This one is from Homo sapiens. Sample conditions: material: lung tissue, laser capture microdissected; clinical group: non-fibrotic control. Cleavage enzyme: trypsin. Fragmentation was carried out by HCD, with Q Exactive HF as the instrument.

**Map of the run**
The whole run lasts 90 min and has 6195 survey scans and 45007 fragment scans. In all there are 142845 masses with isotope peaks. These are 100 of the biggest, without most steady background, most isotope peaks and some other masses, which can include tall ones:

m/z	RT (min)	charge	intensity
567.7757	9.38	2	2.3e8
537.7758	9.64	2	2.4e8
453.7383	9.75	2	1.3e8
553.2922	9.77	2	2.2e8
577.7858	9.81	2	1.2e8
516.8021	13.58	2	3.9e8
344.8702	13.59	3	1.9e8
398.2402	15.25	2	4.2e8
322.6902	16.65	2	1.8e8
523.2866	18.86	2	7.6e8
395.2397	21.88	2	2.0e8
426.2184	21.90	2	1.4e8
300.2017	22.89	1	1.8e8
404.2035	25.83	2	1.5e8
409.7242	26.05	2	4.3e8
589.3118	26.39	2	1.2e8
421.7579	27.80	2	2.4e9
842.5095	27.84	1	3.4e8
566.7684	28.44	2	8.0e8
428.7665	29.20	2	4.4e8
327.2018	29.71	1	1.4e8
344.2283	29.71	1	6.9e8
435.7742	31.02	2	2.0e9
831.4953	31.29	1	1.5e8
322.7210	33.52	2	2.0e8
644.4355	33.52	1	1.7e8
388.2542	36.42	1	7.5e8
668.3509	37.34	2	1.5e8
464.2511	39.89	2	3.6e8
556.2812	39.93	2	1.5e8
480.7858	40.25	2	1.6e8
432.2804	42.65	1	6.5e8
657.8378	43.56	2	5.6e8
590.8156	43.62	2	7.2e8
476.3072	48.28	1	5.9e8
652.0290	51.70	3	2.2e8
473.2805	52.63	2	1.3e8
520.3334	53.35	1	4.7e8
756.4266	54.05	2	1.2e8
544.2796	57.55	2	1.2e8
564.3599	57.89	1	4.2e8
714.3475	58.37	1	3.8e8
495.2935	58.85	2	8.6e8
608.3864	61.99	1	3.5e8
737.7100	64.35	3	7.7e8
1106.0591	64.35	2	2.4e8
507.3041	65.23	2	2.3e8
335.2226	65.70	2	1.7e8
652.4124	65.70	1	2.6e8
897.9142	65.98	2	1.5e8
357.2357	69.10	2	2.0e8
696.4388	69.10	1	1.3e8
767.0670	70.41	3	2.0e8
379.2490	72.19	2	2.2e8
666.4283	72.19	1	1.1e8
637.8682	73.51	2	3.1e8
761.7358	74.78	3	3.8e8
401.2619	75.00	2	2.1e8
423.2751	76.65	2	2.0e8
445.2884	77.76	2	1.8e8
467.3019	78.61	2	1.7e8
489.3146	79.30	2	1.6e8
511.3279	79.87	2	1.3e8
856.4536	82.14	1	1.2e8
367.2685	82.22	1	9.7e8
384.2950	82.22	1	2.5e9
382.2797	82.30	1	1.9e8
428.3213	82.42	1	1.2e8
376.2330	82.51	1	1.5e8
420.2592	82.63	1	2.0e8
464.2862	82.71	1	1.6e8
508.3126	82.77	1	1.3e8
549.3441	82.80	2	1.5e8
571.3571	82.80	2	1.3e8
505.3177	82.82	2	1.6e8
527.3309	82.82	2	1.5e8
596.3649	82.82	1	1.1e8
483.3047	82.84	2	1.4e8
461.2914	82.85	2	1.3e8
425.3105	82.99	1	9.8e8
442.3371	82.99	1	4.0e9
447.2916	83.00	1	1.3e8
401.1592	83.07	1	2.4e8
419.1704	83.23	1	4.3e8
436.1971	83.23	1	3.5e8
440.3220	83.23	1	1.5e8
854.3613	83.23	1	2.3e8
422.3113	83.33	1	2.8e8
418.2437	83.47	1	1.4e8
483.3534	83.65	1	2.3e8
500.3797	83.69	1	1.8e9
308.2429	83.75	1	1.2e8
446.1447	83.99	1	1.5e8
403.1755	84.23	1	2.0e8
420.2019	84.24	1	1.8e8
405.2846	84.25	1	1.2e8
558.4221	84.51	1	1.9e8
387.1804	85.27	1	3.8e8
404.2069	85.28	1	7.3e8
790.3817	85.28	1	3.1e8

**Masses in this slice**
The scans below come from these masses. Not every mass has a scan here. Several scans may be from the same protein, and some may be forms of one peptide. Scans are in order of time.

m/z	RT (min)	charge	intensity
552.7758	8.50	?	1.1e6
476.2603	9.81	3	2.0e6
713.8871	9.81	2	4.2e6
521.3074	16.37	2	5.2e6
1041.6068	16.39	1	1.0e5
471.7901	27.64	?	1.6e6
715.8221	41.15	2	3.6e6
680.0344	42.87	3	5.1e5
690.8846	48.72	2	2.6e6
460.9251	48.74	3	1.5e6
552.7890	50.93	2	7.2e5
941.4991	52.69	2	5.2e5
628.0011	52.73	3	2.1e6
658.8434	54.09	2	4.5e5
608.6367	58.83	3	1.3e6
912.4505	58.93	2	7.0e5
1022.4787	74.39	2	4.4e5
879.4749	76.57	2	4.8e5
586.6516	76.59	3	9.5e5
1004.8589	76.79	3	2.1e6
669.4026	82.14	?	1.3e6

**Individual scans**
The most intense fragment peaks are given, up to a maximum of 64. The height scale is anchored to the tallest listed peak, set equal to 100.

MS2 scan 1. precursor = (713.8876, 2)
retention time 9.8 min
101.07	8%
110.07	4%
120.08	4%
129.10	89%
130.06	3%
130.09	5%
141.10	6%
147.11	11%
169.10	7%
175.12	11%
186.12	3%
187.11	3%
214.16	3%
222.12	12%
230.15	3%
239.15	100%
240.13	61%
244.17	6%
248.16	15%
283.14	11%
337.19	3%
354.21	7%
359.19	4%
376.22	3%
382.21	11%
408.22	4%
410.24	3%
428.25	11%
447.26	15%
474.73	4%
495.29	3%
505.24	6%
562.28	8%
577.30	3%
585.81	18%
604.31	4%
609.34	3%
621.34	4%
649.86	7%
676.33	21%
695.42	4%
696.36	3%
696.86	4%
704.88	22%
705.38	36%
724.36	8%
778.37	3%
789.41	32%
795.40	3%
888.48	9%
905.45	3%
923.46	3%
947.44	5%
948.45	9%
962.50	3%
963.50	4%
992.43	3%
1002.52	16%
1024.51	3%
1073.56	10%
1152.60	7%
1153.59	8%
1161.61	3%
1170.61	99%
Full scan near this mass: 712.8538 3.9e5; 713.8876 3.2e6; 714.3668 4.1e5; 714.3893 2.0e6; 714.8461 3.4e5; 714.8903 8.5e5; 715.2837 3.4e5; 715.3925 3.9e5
Annotation:
* 101.07 = a1
* 129.10 = y1-H2O
* 130.09 = y1-NH3
* 141.10 = internal PA-CO
* 147.11 = y1
* 169.10 = internal PA
* 230.15 = y2-H2O
* 239.15 = b2-H2O
* 240.13 = b2-NH3
* 248.16 = y2
* 283.14 = internal PAN
* 337.19 = b3-NH3
* 354.21 = b3
* 359.19 = y3-NH3
* 376.22 = y3
* 382.21 = internal PANV
* 408.22 = b4-NH3
* 447.26 = y4
* 495.29 = internal PANVL
* 562.28 = y5
* 577.30 = y11-NH3++
* 585.81 = y11++
* 609.34 = internal PANVLN
* 621.34 = b6-NH3
* 649.86 = y12++
* 676.33 = y6
* 704.88 = prec-H2O++
* 705.38 = prec-NH3++
* 789.41 = y7
* 888.48 = y8
* 962.50 = b9-H2O
* 1002.52 = y9
* 1073.56 = y10
* 1152.60 = y11-H2O
* 1153.59 = y11-NH3
* 1161.61 = b11-H2O
* 1170.61 = y11
Match: QKPANVLNDAQTK
Chance of being right: 99%

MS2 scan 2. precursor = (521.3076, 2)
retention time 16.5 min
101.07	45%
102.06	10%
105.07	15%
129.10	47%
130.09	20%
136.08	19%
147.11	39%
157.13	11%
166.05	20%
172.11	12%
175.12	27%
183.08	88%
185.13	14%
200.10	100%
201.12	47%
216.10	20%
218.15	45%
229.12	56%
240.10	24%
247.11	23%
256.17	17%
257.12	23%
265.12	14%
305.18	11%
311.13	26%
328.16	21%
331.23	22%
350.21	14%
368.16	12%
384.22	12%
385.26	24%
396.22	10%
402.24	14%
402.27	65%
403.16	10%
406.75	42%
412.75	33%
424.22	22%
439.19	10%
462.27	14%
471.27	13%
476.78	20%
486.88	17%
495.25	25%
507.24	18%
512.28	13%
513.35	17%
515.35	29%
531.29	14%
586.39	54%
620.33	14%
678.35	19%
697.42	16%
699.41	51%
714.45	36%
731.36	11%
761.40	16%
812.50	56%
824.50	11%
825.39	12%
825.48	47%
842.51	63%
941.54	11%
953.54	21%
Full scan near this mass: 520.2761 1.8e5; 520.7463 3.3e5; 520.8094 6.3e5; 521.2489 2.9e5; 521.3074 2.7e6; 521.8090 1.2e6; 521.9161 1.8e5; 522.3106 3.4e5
Annotation:
* 101.07 = immonium Q
* 129.10 = y1-H2O
* 130.09 = y1-NH3
* 147.11 = y1
* 157.13 = internal AI-CO
* 172.11 = a2
* 183.08 = b2-NH3
* 185.13 = internal AI
* 200.10 = b2
* 201.12 = y2-NH3
* 218.15 = y2
* 256.17 = internal AIA
* 257.12 = internal QQ
* 311.13 = b3-NH3
* 328.16 = b3
* 331.23 = y3
* 384.22 = internal QAIA
* 402.27 = y4
* 439.19 = b4-NH3
* 515.35 = y5
* 586.39 = y6
* 697.42 = y7-NH3
* 714.45 = y7
* 825.48 = y8-NH3
* 842.51 = y8
* 953.54 = y9-NH3
Match: AQQQAIALAK
Chance of being right: 99%

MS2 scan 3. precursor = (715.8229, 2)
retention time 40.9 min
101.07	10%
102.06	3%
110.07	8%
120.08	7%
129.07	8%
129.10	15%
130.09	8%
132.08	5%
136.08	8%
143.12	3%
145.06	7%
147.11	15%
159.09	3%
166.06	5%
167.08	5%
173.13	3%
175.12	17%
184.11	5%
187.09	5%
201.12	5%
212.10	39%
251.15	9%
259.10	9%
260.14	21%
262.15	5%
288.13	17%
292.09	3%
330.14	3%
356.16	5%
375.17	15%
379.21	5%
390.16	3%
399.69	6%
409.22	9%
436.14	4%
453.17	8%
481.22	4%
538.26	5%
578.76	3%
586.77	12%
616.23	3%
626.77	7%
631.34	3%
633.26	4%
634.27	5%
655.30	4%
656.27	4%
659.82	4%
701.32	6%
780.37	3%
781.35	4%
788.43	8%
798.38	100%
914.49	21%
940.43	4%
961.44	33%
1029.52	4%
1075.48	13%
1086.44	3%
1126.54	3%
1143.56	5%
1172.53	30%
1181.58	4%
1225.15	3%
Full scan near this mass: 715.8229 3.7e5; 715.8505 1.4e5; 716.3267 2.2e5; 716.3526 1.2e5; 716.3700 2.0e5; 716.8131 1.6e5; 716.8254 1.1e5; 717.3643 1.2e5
Annotation:
* 102.06 = immonium E
* 120.08 = immonium F
* 136.08 = immonium Y
* 145.06 = b2
* 175.12 = y1
* 184.11 = internal NP-CO
* 212.10 = internal NP
* 259.10 = b3
* 262.15 = y2
* 356.16 = b4
* 375.17 = internal PNY
* 390.16 = internal PYE
* 399.69 = y6++
* 409.22 = y3
* 453.17 = b5-NH3
* 481.22 = y7++
* 538.26 = y4
* 586.77 = y9++
* 616.23 = b6-NH3
* 633.26 = b6
* 701.32 = y5
* 780.37 = y6-H2O
* 781.35 = y6-NH3
* 798.38 = y6
* 961.44 = y7
* 1075.48 = y8
* 1172.53 = y9
Match: SGNPNYPYEFSR
Chance of being right: 99%

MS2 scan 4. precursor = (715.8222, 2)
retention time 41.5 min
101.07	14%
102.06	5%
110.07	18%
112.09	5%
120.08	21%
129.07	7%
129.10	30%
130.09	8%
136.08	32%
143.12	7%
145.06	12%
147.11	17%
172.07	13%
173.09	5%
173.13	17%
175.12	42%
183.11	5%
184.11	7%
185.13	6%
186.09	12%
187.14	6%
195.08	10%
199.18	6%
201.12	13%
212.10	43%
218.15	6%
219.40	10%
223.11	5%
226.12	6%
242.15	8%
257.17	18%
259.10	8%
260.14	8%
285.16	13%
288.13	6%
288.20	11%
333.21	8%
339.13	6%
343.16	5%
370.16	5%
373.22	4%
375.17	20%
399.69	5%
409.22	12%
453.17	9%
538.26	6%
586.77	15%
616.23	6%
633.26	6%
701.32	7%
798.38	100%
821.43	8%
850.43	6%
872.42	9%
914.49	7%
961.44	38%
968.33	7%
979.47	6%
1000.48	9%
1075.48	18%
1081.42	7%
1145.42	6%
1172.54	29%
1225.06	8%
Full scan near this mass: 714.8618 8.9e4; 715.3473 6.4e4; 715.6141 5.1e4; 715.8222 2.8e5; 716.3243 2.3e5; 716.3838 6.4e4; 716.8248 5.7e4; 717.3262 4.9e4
Same precursor as scan 3. Recurring here: scan 3's y4, y5, y6, y6++, y7, y8, y9 and y9++.
Annotation:
* 102.06 = immonium E
* 112.09 = immonium R-NH3
* 120.08 = immonium F
* 136.08 = immonium Y
* 145.06 = b2
* 172.07 = internal GN
* 175.12 = y1
* 184.11 = internal NP-CO
* 212.10 = internal NP
* 259.10 = b3
* 339.13 = b4-NH3
* 375.17 = internal PNY
* 399.69 = y6++
* 409.22 = y3
* 453.17 = b5-NH3
* 538.26 = y4
* 586.77 = y9++
* 616.23 = b6-NH3
* 633.26 = b6
* 701.32 = y5
* 798.38 = y6
* 961.44 = y7
* 1075.48 = y8
* 1172.54 = y9
Match: SGNPNYPYEFSR
Chance of being right: 99%

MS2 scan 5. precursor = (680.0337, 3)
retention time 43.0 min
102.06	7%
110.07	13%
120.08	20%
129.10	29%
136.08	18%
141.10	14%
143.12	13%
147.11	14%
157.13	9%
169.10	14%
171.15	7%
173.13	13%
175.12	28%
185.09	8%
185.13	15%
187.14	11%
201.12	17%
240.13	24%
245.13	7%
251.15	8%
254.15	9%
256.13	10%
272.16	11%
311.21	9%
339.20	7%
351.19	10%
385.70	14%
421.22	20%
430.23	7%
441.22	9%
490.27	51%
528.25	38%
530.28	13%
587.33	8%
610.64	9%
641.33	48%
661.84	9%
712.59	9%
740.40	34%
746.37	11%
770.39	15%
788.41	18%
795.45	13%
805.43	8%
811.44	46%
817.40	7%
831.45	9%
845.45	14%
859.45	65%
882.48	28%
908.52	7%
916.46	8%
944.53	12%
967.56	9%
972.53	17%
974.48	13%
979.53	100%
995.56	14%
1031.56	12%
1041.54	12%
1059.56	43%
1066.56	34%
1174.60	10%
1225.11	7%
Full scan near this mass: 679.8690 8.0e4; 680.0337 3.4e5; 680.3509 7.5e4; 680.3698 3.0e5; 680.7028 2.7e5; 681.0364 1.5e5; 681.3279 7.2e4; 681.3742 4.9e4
Annotation:
* 102.06 = immonium E
* 110.07 = immonium H
* 141.10 = internal PA-CO
* 157.13 = internal AL-CO
* 169.10 = internal PA
* 173.13 = internal LS-CO
* 175.12 = y1
* 185.09 = internal SP
* 185.13 = internal AL
* 201.12 = internal LS
* 240.13 = internal PAA
* 254.15 = internal SAL-H2O
* 256.13 = internal SPA
* 272.16 = internal SAL
* 339.20 = internal PAAV
* 351.19 = b7++
* 385.70 = b8-H2O++
* 421.22 = b9-H2O++
* 430.23 = b9++
* 441.22 = y3
* 490.27 = y9++
* 528.25 = y4
* 530.28 = b11++
* 587.33 = b5
* 641.33 = y5
* 740.40 = y6
* 770.39 = b8-H2O
* 788.41 = b8
* 795.45 = b9-CH4SO
* 811.44 = y7
* 831.45 = a9
* 859.45 = b9
* 882.48 = y8
* 944.53 = a10
* 972.53 = b10
* 979.53 = y9
* 995.56 = b11-CH4SO
* 1031.56 = a11
* 1041.54 = b11-H2O
* 1059.56 = b11
* 1066.56 = y10
Match: RAVLM[Oxidation]GGSALSPAAVISHER
Chance of being right: 99%

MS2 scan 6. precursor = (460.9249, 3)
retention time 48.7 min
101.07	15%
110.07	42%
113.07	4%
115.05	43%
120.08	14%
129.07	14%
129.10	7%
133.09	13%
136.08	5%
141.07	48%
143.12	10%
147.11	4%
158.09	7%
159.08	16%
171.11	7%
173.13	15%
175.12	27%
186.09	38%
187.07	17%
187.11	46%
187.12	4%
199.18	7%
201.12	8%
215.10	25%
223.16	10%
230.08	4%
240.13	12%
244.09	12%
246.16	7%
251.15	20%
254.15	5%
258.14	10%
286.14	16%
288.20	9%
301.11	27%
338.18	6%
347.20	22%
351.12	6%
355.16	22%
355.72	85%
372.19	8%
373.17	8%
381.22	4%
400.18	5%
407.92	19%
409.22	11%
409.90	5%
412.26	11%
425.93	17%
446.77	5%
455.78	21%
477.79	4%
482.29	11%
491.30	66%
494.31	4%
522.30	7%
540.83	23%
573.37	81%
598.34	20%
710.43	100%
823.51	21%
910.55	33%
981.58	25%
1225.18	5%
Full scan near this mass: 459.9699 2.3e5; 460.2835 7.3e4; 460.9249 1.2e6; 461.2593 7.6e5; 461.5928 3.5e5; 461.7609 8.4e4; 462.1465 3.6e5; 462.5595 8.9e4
Annotation:
* 101.07 = internal GA-CO
* 110.07 = immonium H
* 115.05 = b2
* 129.07 = internal GA
* 141.07 = internal AS-H2O
* 143.12 = internal VA-CO
* 158.09 = a3
* 159.08 = internal AS
* 171.11 = internal VA
* 173.13 = internal SI-CO
* 175.12 = y1
* 186.09 = b3
* 187.07 = internal AD
* 187.11 = internal DV-CO
* 201.12 = internal SI
* 215.10 = internal DV
* 223.16 = internal IH-CO
* 240.13 = internal VAS-H2O
* 244.09 = internal GAD
* 246.16 = y2
* 251.15 = internal IH
* 258.14 = internal VAS
* 286.14 = internal ADV
* 301.11 = b4
* 338.18 = internal SIH
* 347.20 = y3
* 355.72 = y6++
* 372.19 = a5
* 373.17 = internal DVAS
* 400.18 = b5
* 409.22 = internal ASIH
* 412.26 = y7++
* 446.77 = y8-H2O++
* 455.78 = y8++
* 482.29 = y9-H2O++
* 491.30 = y9++
* 540.83 = y10++
* 573.37 = y5
* 598.34 = y11++
* 710.43 = y6
* 823.51 = y7
* 910.55 = y8
* 981.58 = y9
Match: GGADVASIHLLTAR
Chance of being right: 99%

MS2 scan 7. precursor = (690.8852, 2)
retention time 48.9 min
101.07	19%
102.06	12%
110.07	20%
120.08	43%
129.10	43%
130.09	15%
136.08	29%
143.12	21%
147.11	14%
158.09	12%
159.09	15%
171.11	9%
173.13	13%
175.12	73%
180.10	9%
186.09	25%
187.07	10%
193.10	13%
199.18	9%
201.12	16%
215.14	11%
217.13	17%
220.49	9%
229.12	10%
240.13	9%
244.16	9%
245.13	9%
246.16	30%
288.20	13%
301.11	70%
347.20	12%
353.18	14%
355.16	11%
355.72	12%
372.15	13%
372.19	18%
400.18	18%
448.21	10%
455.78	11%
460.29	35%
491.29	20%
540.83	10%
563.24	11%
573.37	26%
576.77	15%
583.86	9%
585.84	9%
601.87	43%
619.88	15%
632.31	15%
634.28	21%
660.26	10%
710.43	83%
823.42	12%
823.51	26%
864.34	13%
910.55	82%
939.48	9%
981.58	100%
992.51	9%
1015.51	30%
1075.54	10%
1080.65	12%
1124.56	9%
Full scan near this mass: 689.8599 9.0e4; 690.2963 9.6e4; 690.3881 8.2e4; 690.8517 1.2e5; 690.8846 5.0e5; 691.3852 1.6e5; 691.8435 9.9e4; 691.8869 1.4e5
The same neutral mass as scan 6, in a different charge state and at about the same time. Shared peaks include scan 6's y5, y6, y7, y8, y8++, y9, y9++ and y10++.
Annotation:
* 110.07 = immonium H
* 143.12 = internal VA-CO
* 158.09 = a3
* 171.11 = internal VA
* 173.13 = internal SI-CO
* 175.12 = y1
* 186.09 = b3
* 187.07 = internal AD
* 201.12 = internal SI
* 215.14 = internal LT
* 246.16 = y2
* 301.11 = b4
* 347.20 = y3
* 372.19 = a5
* 400.18 = b5
* 455.78 = y8++
* 460.29 = y4
* 491.29 = y9++
* 540.83 = y10++
* 573.37 = y5
* 710.43 = y6
* 823.51 = y7
* 910.55 = y8
* 981.58 = y9
* 1080.65 = y10
Match: GGADVASIHLLTAR
Chance of being right: 99%

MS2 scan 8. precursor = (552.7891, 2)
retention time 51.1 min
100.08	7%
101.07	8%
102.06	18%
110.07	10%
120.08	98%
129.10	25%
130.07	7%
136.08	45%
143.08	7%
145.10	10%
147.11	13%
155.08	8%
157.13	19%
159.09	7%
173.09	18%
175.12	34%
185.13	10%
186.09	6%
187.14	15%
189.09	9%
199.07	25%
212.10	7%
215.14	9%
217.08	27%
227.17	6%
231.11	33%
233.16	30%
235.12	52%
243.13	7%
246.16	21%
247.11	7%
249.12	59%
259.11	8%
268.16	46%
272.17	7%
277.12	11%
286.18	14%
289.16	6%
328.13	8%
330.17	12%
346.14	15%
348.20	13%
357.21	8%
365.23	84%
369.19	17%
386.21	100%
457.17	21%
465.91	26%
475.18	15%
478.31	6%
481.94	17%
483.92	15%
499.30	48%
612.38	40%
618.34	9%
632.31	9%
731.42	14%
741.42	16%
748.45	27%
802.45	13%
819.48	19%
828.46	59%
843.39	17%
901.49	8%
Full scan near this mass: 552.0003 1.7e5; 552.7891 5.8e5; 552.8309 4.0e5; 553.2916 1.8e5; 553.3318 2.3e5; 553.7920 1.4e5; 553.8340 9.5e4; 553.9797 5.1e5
Annotation:
* 102.06 = a1
* 120.08 = immonium F
* 175.12 = y1
* 249.12 = a2
* 259.11 = b2-H2O
* 277.12 = b2
* 289.16 = y2
* 330.17 = internal SEL
* 346.14 = b3-H2O
* 369.19 = y3-NH3
* 386.21 = y3
* 475.18 = b4-H2O
* 499.30 = y4
* 612.38 = y5
* 741.42 = y6
* 828.46 = y7
Match: EFSELLPNR
Chance of being right: 99%

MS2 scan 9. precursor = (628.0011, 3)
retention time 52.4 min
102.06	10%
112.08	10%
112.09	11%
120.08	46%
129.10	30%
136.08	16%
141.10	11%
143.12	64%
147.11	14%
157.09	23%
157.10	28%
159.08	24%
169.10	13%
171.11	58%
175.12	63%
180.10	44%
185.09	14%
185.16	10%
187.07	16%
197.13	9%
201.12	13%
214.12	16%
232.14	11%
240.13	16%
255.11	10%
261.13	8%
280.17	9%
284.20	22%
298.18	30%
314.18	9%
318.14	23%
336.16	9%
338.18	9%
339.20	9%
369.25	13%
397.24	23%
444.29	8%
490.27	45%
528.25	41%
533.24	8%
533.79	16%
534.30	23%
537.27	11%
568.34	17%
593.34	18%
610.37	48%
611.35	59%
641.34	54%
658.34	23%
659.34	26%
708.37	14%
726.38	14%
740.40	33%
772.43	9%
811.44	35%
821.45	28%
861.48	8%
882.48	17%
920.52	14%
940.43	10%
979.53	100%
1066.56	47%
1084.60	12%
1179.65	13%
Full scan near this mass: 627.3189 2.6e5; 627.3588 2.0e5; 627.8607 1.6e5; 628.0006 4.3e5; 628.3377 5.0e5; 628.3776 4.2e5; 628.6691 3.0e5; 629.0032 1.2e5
Relative to scan 5, this peptide measures about 156.10 Da lighter. Shared peaks include that scan's y4, y5, y6, y7, y8, y9, y9++ and y10.
Annotation:
* 102.06 = immonium E
* 112.09 = immonium R-NH3
* 141.10 = internal PA-CO
* 143.12 = a2
* 157.10 = internal SP-CO
* 159.08 = internal SA
* 169.10 = internal PA
* 171.11 = b2
* 175.12 = y1
* 185.09 = internal SP
* 201.12 = internal LS
* 240.13 = internal PAA
* 261.13 = internal LM[Oxidation]
* 280.17 = internal LSP-H2O
* 284.20 = b3
* 298.18 = internal LSP
* 338.18 = internal ISH
* 339.20 = internal PAAV
* 490.27 = y9++
* 528.25 = y4
* 533.79 = y10++
* 641.34 = y5
* 726.38 = y15++
* 740.40 = y6
* 811.44 = y7
* 882.48 = y8
* 979.53 = y9
* 1066.56 = y10
* 1179.65 = y11
Match: AVLM[Oxidation]GGSALSPAAVISHER
Chance of being right: 99%

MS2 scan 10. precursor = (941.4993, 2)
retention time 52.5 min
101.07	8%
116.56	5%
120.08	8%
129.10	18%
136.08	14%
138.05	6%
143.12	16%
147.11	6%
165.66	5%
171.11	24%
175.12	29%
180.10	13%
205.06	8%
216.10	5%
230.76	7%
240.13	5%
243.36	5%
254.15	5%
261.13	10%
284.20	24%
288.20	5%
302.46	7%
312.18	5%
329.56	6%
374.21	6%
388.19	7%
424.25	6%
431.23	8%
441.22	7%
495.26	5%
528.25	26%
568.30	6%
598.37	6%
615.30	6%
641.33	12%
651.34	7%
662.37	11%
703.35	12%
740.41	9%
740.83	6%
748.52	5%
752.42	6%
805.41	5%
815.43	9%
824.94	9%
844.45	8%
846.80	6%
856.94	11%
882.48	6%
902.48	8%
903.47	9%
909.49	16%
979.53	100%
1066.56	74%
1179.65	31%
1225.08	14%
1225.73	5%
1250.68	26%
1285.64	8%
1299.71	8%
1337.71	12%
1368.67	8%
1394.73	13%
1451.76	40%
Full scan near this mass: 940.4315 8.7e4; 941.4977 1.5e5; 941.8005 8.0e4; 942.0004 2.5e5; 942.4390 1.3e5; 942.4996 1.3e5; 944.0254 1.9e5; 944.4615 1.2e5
The same neutral mass as scan 9, at another charge and at about the same time. Shared peaks include that scan's y1, y4, y5, y6, y8, y9, y10 and y11.
Annotation:
* 143.12 = a2
* 171.11 = b2
* 175.12 = y1
* 205.06 = internal M[Oxidation]G
* 216.10 = internal GSA
* 240.13 = internal PAA
* 261.13 = internal LM[Oxidation]
* 284.20 = b3
* 424.25 = b5-CH4SO
* 431.23 = b4
* 441.22 = y3
* 528.25 = y4
* 641.33 = y5
* 703.35 = b8
* 740.41 = y6
* 882.48 = y8
* 979.53 = y9
* 1066.56 = y10
* 1179.65 = y11
* 1250.68 = y12
* 1337.71 = y13
* 1394.73 = y14
* 1451.76 = y15
Match: AVLM[Oxidation]GGSALSPAAVISHER
Chance of being right: 99%

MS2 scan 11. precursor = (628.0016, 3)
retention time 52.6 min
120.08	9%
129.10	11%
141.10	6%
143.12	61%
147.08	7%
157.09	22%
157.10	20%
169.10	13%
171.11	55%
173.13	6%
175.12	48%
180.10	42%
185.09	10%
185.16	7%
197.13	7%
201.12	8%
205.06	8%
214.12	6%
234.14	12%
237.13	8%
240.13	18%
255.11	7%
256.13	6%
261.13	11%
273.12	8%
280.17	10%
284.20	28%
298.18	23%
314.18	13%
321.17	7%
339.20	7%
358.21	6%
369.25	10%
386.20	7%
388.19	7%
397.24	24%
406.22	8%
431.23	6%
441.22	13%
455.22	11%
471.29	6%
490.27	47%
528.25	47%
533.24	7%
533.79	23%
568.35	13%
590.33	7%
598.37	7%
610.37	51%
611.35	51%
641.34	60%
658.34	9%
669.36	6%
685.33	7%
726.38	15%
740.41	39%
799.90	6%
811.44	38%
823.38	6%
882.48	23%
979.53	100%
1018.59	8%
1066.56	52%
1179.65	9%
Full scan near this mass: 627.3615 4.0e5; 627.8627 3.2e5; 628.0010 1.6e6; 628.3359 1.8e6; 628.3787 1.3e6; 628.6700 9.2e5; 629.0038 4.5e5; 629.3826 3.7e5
Same neutral mass as scan 10, in a different charge state and at about the same time. Recurring here: scan 10's y3, y4, y5, y6, y8, y9, y10 and y11.
Annotation:
* 141.10 = internal PA-CO
* 143.12 = a2
* 157.10 = internal SP-CO
* 169.10 = internal PA
* 171.11 = b2
* 173.13 = internal LS-CO
* 175.12 = y1
* 185.09 = internal SP
* 201.12 = internal LS
* 205.06 = internal M[Oxidation]G
* 240.13 = internal PAA
* 256.13 = internal SPA
* 261.13 = internal LM[Oxidation]
* 273.12 = internal GGSA
* 280.17 = internal LSP-H2O
* 284.20 = b3
* 298.18 = internal LSP
* 321.17 = y5++
* 339.20 = internal PAAV
* 406.22 = y7++
* 431.23 = b4
* 441.22 = y3
* 490.27 = y9++
* 528.25 = y4
* 533.79 = y10++
* 590.33 = y11++
* 641.34 = y5
* 669.36 = y13++
* 685.33 = b8-H2O
* 726.38 = y15++
* 740.41 = y6
* 799.90 = y16++
* 811.44 = y7
* 882.48 = y8
* 979.53 = y9
* 1066.56 = y10
* 1179.65 = y11
Match: AVLM[Oxidation]GGSALSPAAVISHER
Chance of being right: 99%

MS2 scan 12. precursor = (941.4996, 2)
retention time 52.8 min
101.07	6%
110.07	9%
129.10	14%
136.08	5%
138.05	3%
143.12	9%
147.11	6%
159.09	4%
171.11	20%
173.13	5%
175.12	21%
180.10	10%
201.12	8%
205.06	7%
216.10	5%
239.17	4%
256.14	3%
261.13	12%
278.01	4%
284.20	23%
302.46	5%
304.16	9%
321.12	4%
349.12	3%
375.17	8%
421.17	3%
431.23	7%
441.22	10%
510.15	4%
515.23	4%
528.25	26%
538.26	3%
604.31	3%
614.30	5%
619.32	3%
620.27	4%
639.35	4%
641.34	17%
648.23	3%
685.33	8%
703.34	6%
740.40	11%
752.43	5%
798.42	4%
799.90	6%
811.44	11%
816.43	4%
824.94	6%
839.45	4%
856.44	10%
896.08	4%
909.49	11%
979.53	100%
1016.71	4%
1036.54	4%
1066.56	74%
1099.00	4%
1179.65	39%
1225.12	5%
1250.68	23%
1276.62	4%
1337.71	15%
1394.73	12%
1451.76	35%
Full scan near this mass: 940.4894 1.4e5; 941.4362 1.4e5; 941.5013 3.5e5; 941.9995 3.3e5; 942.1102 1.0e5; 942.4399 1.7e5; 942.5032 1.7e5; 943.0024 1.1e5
The same precursor as scan 10 and at about the same time. Shared peaks include scan 10's y6, y9, y10, y11, y12, y13, y14 and y15.
Annotation:
* 110.07 = immonium H
* 143.12 = a2
* 171.11 = b2
* 173.13 = internal LS-CO
* 175.12 = y1
* 201.12 = internal LS
* 205.06 = internal M[Oxidation]G
* 216.10 = internal GSA
* 261.13 = internal LM[Oxidation]
* 284.20 = b3
* 304.16 = y2
* 349.12 = internal M[Oxidation]GGS
* 375.17 = internal LM[Oxidation]GG
* 431.23 = b4
* 441.22 = y3
* 528.25 = y4
* 614.30 = b7-H2O
* 639.35 = b8-CH4SO
* 641.34 = y5
* 685.33 = b8-H2O
* 703.34 = b8
* 740.40 = y6
* 752.43 = b9-CH4SO
* 798.42 = b9-H2O
* 799.90 = y16++
* 811.44 = y7
* 816.43 = b9
* 856.44 = y17++
* 909.49 = prec-CH4SO++
* 979.53 = y9
* 1066.56 = y10
* 1179.65 = y11
* 1250.68 = y12
* 1337.71 = y13
* 1394.73 = y14
* 1451.76 = y15
Match: AVLM[Oxidation]GGSALSPAAVISHER
Chance of being right: 99%

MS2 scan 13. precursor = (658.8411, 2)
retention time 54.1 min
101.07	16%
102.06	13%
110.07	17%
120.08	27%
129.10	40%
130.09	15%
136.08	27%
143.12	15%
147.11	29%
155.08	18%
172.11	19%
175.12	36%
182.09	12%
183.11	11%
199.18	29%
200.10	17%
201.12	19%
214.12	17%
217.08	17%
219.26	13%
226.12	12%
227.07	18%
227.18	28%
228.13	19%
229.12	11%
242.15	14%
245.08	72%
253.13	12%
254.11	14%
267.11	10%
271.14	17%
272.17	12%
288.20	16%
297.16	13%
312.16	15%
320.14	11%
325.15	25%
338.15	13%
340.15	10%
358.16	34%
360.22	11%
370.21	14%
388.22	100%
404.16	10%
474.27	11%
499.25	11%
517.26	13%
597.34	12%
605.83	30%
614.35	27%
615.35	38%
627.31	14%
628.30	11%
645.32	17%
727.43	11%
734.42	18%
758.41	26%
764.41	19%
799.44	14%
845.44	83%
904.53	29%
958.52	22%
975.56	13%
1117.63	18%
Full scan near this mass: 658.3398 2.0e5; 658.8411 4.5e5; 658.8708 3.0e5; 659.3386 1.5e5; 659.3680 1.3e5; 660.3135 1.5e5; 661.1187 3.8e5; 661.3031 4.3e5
Annotation:
* 101.07 = immonium Q
* 102.06 = a1
* 129.10 = y1-H2O
* 130.09 = y1-NH3
* 147.11 = y1
* 217.08 = a2
* 227.07 = b2-H2O
* 245.08 = b2
* 340.15 = b3-H2O
* 358.16 = b3
* 370.21 = y4-H2O
* 388.22 = y4
* 499.25 = y5-H2O
* 517.26 = y5
* 627.31 = y6-H2O
* 628.30 = y6-NH3
* 645.32 = y6
* 758.41 = y7
* 845.44 = y8
* 958.52 = y9
Match: EDLLSLQEPGSK isolated at M+1
Chance of being right: 99%

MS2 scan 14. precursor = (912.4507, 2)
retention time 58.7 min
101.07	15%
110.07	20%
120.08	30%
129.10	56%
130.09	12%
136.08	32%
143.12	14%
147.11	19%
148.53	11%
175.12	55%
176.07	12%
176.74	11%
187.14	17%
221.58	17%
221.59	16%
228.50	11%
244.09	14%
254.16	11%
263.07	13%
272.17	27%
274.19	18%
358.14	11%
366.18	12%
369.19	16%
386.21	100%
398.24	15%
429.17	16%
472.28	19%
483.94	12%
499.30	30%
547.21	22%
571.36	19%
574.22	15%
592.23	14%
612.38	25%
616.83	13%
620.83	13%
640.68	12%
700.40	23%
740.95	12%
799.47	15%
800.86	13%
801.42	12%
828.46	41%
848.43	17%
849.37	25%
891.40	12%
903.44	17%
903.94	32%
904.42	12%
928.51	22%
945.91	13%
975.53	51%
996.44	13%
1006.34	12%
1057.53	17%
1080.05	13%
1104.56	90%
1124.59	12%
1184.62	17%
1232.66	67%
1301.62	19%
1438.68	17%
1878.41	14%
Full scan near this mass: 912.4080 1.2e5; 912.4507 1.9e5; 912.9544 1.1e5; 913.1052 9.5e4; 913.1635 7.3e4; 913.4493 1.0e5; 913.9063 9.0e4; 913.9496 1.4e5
Compared with scan 8, this peptide measures about 719.32 Da heavier. Shared peaks include scan 8's y1, y3, y4, y5 and y7. Shifted by that mass: that scan's b2 to 996.44 (b9 here).
Annotation:
* 101.07 = a2
* 120.08 = immonium F
* 136.08 = immonium Y
* 175.12 = y1
* 244.09 = internal EN
* 358.14 = internal GGEN
* 369.19 = y3-NH3
* 386.21 = y3
* 429.17 = b5
* 499.30 = y4
* 574.22 = b6-H2O
* 592.23 = b6
* 612.38 = y5
* 616.83 = y10++
* 828.46 = y7
* 848.43 = y14++
* 849.37 = b8
* 903.44 = prec-H2O++
* 903.94 = prec-NH3++
* 975.53 = y8
* 996.44 = b9
* 1104.56 = y9
* 1232.66 = y10
* 1438.68 = b13
Match: AGGENYKEFSELLPNR
Chance of being right: 99%

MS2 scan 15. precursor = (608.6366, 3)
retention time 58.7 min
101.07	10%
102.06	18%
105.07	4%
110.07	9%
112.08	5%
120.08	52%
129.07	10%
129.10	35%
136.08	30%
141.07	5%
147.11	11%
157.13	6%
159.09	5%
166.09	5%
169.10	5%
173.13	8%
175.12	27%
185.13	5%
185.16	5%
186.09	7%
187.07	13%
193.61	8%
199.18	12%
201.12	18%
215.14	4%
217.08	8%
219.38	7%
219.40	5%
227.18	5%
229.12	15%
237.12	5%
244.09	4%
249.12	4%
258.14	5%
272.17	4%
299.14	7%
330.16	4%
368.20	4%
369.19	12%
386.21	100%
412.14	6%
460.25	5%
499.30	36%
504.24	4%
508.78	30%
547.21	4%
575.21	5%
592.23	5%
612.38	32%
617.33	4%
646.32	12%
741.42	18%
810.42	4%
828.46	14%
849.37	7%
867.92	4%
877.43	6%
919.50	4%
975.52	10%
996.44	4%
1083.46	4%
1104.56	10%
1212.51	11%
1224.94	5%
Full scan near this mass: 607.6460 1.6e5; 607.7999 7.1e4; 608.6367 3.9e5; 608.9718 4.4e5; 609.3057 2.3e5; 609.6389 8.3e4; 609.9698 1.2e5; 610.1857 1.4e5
Same neutral mass as scan 14, in a different charge state and at about the same time. Shared peaks include that scan's b9, y1, y3, y4, y5, y7, y8 and y9.
Annotation:
* 101.07 = a2
* 102.06 = immonium E
* 120.08 = immonium F
* 129.07 = b2
* 136.08 = immonium Y
* 175.12 = y1
* 186.09 = b3
* 187.07 = internal GE
* 193.61 = y3++
* 199.18 = internal LL-CO
* 217.08 = internal SE
* 227.18 = internal LL
* 244.09 = internal EN
* 258.14 = internal KE
* 330.16 = internal SEL
* 368.20 = y3-H2O
* 369.19 = y3-NH3
* 386.21 = y3
* 412.14 = b5-NH3
* 499.30 = y4
* 575.21 = b6-NH3
* 592.23 = b6
* 612.38 = y5
* 741.42 = y6
* 828.46 = y7
* 849.37 = b8
* 867.92 = y15-H2O++
* 975.52 = y8
* 996.44 = b9
* 1083.46 = b10
* 1104.56 = y9
* 1212.51 = b11
Match: AGGENYKEFSELLPNR
Chance of being right: 99%

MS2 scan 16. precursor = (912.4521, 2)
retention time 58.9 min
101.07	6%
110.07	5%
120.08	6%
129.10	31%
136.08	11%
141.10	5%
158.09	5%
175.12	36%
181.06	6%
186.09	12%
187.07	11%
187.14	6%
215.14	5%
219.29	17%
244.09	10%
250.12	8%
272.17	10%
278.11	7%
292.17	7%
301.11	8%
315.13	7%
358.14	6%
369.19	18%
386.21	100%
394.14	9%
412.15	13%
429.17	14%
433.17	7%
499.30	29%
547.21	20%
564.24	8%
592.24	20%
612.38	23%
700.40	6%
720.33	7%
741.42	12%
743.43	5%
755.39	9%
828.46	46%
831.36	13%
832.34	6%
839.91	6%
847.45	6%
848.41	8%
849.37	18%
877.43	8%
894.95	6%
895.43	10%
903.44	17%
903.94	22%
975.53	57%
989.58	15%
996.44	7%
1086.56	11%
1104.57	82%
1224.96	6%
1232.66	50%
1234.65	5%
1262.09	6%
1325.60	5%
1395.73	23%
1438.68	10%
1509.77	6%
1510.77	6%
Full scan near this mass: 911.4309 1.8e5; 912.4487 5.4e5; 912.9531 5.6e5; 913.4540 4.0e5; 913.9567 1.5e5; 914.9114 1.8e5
The same neutral mass as scan 15, at another charge and at about the same time. The peaks in common include that scan's y1, y3, y4, y5, y6, y7, y8 and y9.
Annotation:
* 101.07 = a2
* 120.08 = immonium F
* 136.08 = immonium Y
* 158.09 = a3
* 175.12 = y1
* 186.09 = b3
* 187.07 = internal GE
* 244.09 = internal EN
* 250.12 = internal NY-CO
* 278.11 = internal NY
* 292.17 = internal YK
* 301.11 = internal GEN
* 315.13 = b4
* 358.14 = internal GGEN
* 369.19 = y3-NH3
* 386.21 = y3
* 412.15 = b5-NH3
* 429.17 = b5
* 499.30 = y4
* 564.24 = a6
* 592.24 = b6
* 612.38 = y5
* 720.33 = b7
* 741.42 = y6
* 755.39 = y12++
* 828.46 = y7
* 831.36 = b8-H2O
* 832.34 = b8-NH3
* 839.91 = y14-NH3++
* 849.37 = b8
* 903.44 = prec-H2O++
* 903.94 = prec-NH3++
* 975.53 = y8
* 996.44 = b9
* 1086.56 = y9-H2O
* 1104.57 = y9
* 1232.66 = y10
* 1325.60 = b12
* 1395.73 = y11
* 1438.68 = b13
* 1509.77 = y12
* 1510.77 = y12 13C
Match: AGGENYKEFSELLPNR
Chance of being right: 99%

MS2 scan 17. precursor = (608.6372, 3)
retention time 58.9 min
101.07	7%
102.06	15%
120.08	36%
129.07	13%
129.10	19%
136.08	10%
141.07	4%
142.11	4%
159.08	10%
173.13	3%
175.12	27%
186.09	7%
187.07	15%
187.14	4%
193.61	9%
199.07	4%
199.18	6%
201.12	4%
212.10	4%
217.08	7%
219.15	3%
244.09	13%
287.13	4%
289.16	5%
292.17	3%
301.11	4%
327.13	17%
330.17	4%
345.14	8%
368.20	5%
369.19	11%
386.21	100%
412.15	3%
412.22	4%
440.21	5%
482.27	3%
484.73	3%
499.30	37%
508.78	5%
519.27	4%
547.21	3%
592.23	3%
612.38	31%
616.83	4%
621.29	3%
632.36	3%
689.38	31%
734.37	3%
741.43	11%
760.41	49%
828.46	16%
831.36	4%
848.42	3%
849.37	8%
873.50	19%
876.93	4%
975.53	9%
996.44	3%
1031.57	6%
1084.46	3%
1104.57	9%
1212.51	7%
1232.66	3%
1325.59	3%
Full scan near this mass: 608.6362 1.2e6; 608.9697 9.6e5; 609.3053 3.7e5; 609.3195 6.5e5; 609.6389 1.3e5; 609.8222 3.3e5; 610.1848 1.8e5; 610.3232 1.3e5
The same neutral mass as scan 16, at another charge and at about the same time. The peaks in common include that scan's y3, y4, y5, y6, y7, y8, y9 and y10.
Annotation:
* 101.07 = a2
* 102.06 = immonium E
* 120.08 = immonium F
* 129.07 = b2
* 136.08 = immonium Y
* 159.08 = internal GE-CO
* 175.12 = y1
* 186.09 = b3
* 187.07 = internal GE
* 193.61 = y3++
* 199.07 = internal SE-H2O
* 212.10 = internal PN
* 217.08 = internal SE
* 244.09 = internal EN
* 289.16 = y2
* 292.17 = internal YK
* 301.11 = internal GEN
* 330.17 = internal SEL
* 368.20 = y3-H2O
* 369.19 = y3-NH3
* 386.21 = y3
* 412.15 = b5-NH3
* 482.27 = y4-NH3
* 499.30 = y4
* 592.23 = b6
* 612.38 = y5
* 616.83 = y10++
* 741.43 = y6
* 828.46 = y7
* 831.36 = b8-H2O
* 848.42 = y14++
* 849.37 = b8
* 876.93 = y15++
* 975.53 = y8
* 996.44 = b9
* 1104.57 = y9
* 1212.51 = b11
* 1232.66 = y10
* 1325.59 = b12
Match: AGGENYKEFSELLPNR
Chance of being right: 99%

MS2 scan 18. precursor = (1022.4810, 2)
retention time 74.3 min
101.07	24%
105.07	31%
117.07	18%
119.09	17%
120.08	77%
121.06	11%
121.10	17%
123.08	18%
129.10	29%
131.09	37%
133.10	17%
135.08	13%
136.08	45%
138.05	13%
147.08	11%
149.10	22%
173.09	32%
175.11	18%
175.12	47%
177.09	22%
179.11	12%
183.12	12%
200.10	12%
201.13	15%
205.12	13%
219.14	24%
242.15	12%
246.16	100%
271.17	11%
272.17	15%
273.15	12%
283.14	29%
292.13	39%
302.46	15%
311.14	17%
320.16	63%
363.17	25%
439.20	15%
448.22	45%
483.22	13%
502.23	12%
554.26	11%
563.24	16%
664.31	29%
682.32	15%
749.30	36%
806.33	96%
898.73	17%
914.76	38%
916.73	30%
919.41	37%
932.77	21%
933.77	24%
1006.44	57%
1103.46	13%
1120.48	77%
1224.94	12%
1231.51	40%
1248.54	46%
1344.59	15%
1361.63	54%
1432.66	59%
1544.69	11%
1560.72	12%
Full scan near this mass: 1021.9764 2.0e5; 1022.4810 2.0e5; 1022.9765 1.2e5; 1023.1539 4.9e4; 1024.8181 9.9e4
Annotation:
* 101.07 = immonium Q
* 120.08 = immonium F
* 136.08 = immonium Y
* 173.09 = b2
* 175.12 = y1
* 200.10 = internal QA
* 242.15 = internal LQ
* 246.16 = y2
* 283.14 = internal FY-CO
* 292.13 = internal YQ
* 311.14 = internal FY
* 320.16 = b3
* 363.17 = internal YQA
* 439.20 = internal FYQ
* 448.22 = y4
* 483.22 = b4
* 563.24 = y5
* 664.31 = b6-H2O
* 682.32 = b6
* 749.30 = y7
* 806.33 = y8
* 919.41 = y9
* 1006.44 = y10
* 1103.46 = y11-NH3
* 1120.48 = y11
* 1231.51 = y12-NH3
* 1248.54 = y12
* 1344.59 = y13-NH3
* 1361.63 = y13
* 1432.66 = y14
* 1560.72 = y15
Match: TAFYQALQNSLGGEDSDAR isolated at M+1
Chance of being right: 99%

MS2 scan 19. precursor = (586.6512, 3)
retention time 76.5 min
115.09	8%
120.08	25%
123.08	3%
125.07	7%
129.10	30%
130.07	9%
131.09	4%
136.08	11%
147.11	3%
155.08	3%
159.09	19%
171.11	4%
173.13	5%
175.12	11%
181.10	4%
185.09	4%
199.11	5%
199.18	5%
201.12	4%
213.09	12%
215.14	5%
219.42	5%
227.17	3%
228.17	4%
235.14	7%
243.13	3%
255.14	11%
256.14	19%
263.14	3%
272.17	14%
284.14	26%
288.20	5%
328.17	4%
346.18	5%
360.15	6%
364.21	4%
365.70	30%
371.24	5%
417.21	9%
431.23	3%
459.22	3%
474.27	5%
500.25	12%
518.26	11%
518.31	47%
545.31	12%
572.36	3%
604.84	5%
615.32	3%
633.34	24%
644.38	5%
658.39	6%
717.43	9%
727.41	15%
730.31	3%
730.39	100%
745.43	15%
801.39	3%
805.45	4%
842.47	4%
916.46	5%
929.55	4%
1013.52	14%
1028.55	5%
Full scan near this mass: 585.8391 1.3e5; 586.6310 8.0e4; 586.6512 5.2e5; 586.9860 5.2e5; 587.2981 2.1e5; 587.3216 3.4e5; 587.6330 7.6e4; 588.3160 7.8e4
Annotation:
* 120.08 = immonium F
* 159.09 = immonium W
* 171.11 = internal PT-CO
* 175.12 = y1
* 181.10 = internal PT-H2O
* 185.09 = internal PD-CO
* 199.11 = internal PT
* 213.09 = internal PD
* 228.17 = b2
* 255.14 = y2-NH3
* 256.14 = internal PW-CO
* 272.17 = y2
* 284.14 = internal PW
* 328.17 = internal PTF-H2O
* 346.18 = internal PTF
* 360.15 = internal PDF
* 364.21 = b7-H2O++
* 365.70 = y6++
* 371.24 = y3
* 417.21 = internal PTFA
* 459.22 = internal PDFV
* 518.26 = internal PTFAT
* 518.31 = y4
* 615.32 = internal PTFATP
* 633.34 = y5
* 644.38 = b6
* 717.43 = a7
* 727.41 = b7-H2O
* 730.39 = y6
* 745.43 = b7
* 842.47 = b8
* 916.46 = y7
* 1013.52 = y8
* 1028.55 = b9
Match: KVPTFATPWPDFVPR
Chance of being right: 99%

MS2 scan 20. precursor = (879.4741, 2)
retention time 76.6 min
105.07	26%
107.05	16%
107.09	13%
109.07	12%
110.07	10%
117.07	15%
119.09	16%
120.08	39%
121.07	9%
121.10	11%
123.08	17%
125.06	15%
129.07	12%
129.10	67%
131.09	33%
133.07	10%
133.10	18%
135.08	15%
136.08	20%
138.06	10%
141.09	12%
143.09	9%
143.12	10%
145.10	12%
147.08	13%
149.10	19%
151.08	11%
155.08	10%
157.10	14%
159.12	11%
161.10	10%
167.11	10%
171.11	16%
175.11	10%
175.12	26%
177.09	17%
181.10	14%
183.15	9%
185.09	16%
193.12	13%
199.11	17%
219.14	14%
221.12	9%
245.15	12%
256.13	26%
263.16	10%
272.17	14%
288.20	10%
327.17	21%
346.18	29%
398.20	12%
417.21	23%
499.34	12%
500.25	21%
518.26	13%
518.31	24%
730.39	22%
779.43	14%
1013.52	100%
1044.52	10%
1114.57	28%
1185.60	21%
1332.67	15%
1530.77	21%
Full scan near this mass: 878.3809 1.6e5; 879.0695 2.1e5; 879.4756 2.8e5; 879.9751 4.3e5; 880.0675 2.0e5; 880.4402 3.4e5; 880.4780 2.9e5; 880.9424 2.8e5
The same neutral mass as scan 19, at another charge and at about the same time. The peaks in common include that scan's y1, y2, y4, y6 and y8.
Annotation:
* 120.08 = immonium F
* 175.12 = y1
* 272.17 = y2
* 346.18 = internal PTF
* 417.21 = internal PTFA
* 518.26 = internal PTFAT
* 518.31 = y4
* 730.39 = y6
* 1013.52 = y8
* 1114.57 = y9
* 1185.60 = y10
* 1332.67 = y11
* 1530.77 = y13
Match: KVPTFATPWPDFVPR
Chance of being right: 99%

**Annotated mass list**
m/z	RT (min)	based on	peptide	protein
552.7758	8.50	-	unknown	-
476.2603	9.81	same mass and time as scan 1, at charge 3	QKPANVLNDAQTK	TG
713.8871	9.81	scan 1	QKPANVLNDAQTK	TG
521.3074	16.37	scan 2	AQQQAIALAK	TG
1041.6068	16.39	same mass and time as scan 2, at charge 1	AQQQAIALAK	TG
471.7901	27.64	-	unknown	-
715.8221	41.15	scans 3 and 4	SGNPNYPYEFSR	TG
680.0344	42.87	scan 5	RAVLM[Oxidation]GGSALSPAAVISHER	TG
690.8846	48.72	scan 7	GGADVASIHLLTAR	TG
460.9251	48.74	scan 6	GGADVASIHLLTAR	TG
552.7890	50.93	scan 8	EFSELLPNR	TG
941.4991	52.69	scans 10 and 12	AVLM[Oxidation]GGSALSPAAVISHER	TG
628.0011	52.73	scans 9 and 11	AVLM[Oxidation]GGSALSPAAVISHER	TG
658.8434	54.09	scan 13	EDLLSLQEPGSK isolated at M+1	TG
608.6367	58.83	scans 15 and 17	AGGENYKEFSELLPNR	TG
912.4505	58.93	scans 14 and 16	AGGENYKEFSELLPNR	TG
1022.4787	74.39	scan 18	TAFYQALQNSLGGEDSDAR isolated at M+1	TG
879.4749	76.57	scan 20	KVPTFATPWPDFVPR	TG
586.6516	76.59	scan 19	KVPTFATPWPDFVPR	TG
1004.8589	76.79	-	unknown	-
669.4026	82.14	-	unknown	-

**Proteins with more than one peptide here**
- Scans 1, 2, 3, 4, 5, 6, 7, 8, 9, 10, 11, 12, 13, 14, 15, 16, 17, 18, 19 and 20: 11 peptides of Thyroglobulin (TG, P01266). These scans cover residues 2387-2400, 2409-2438, 2456-2468, 2537-2555, 2665-2707 and 2753-2764 of its 2768 residues.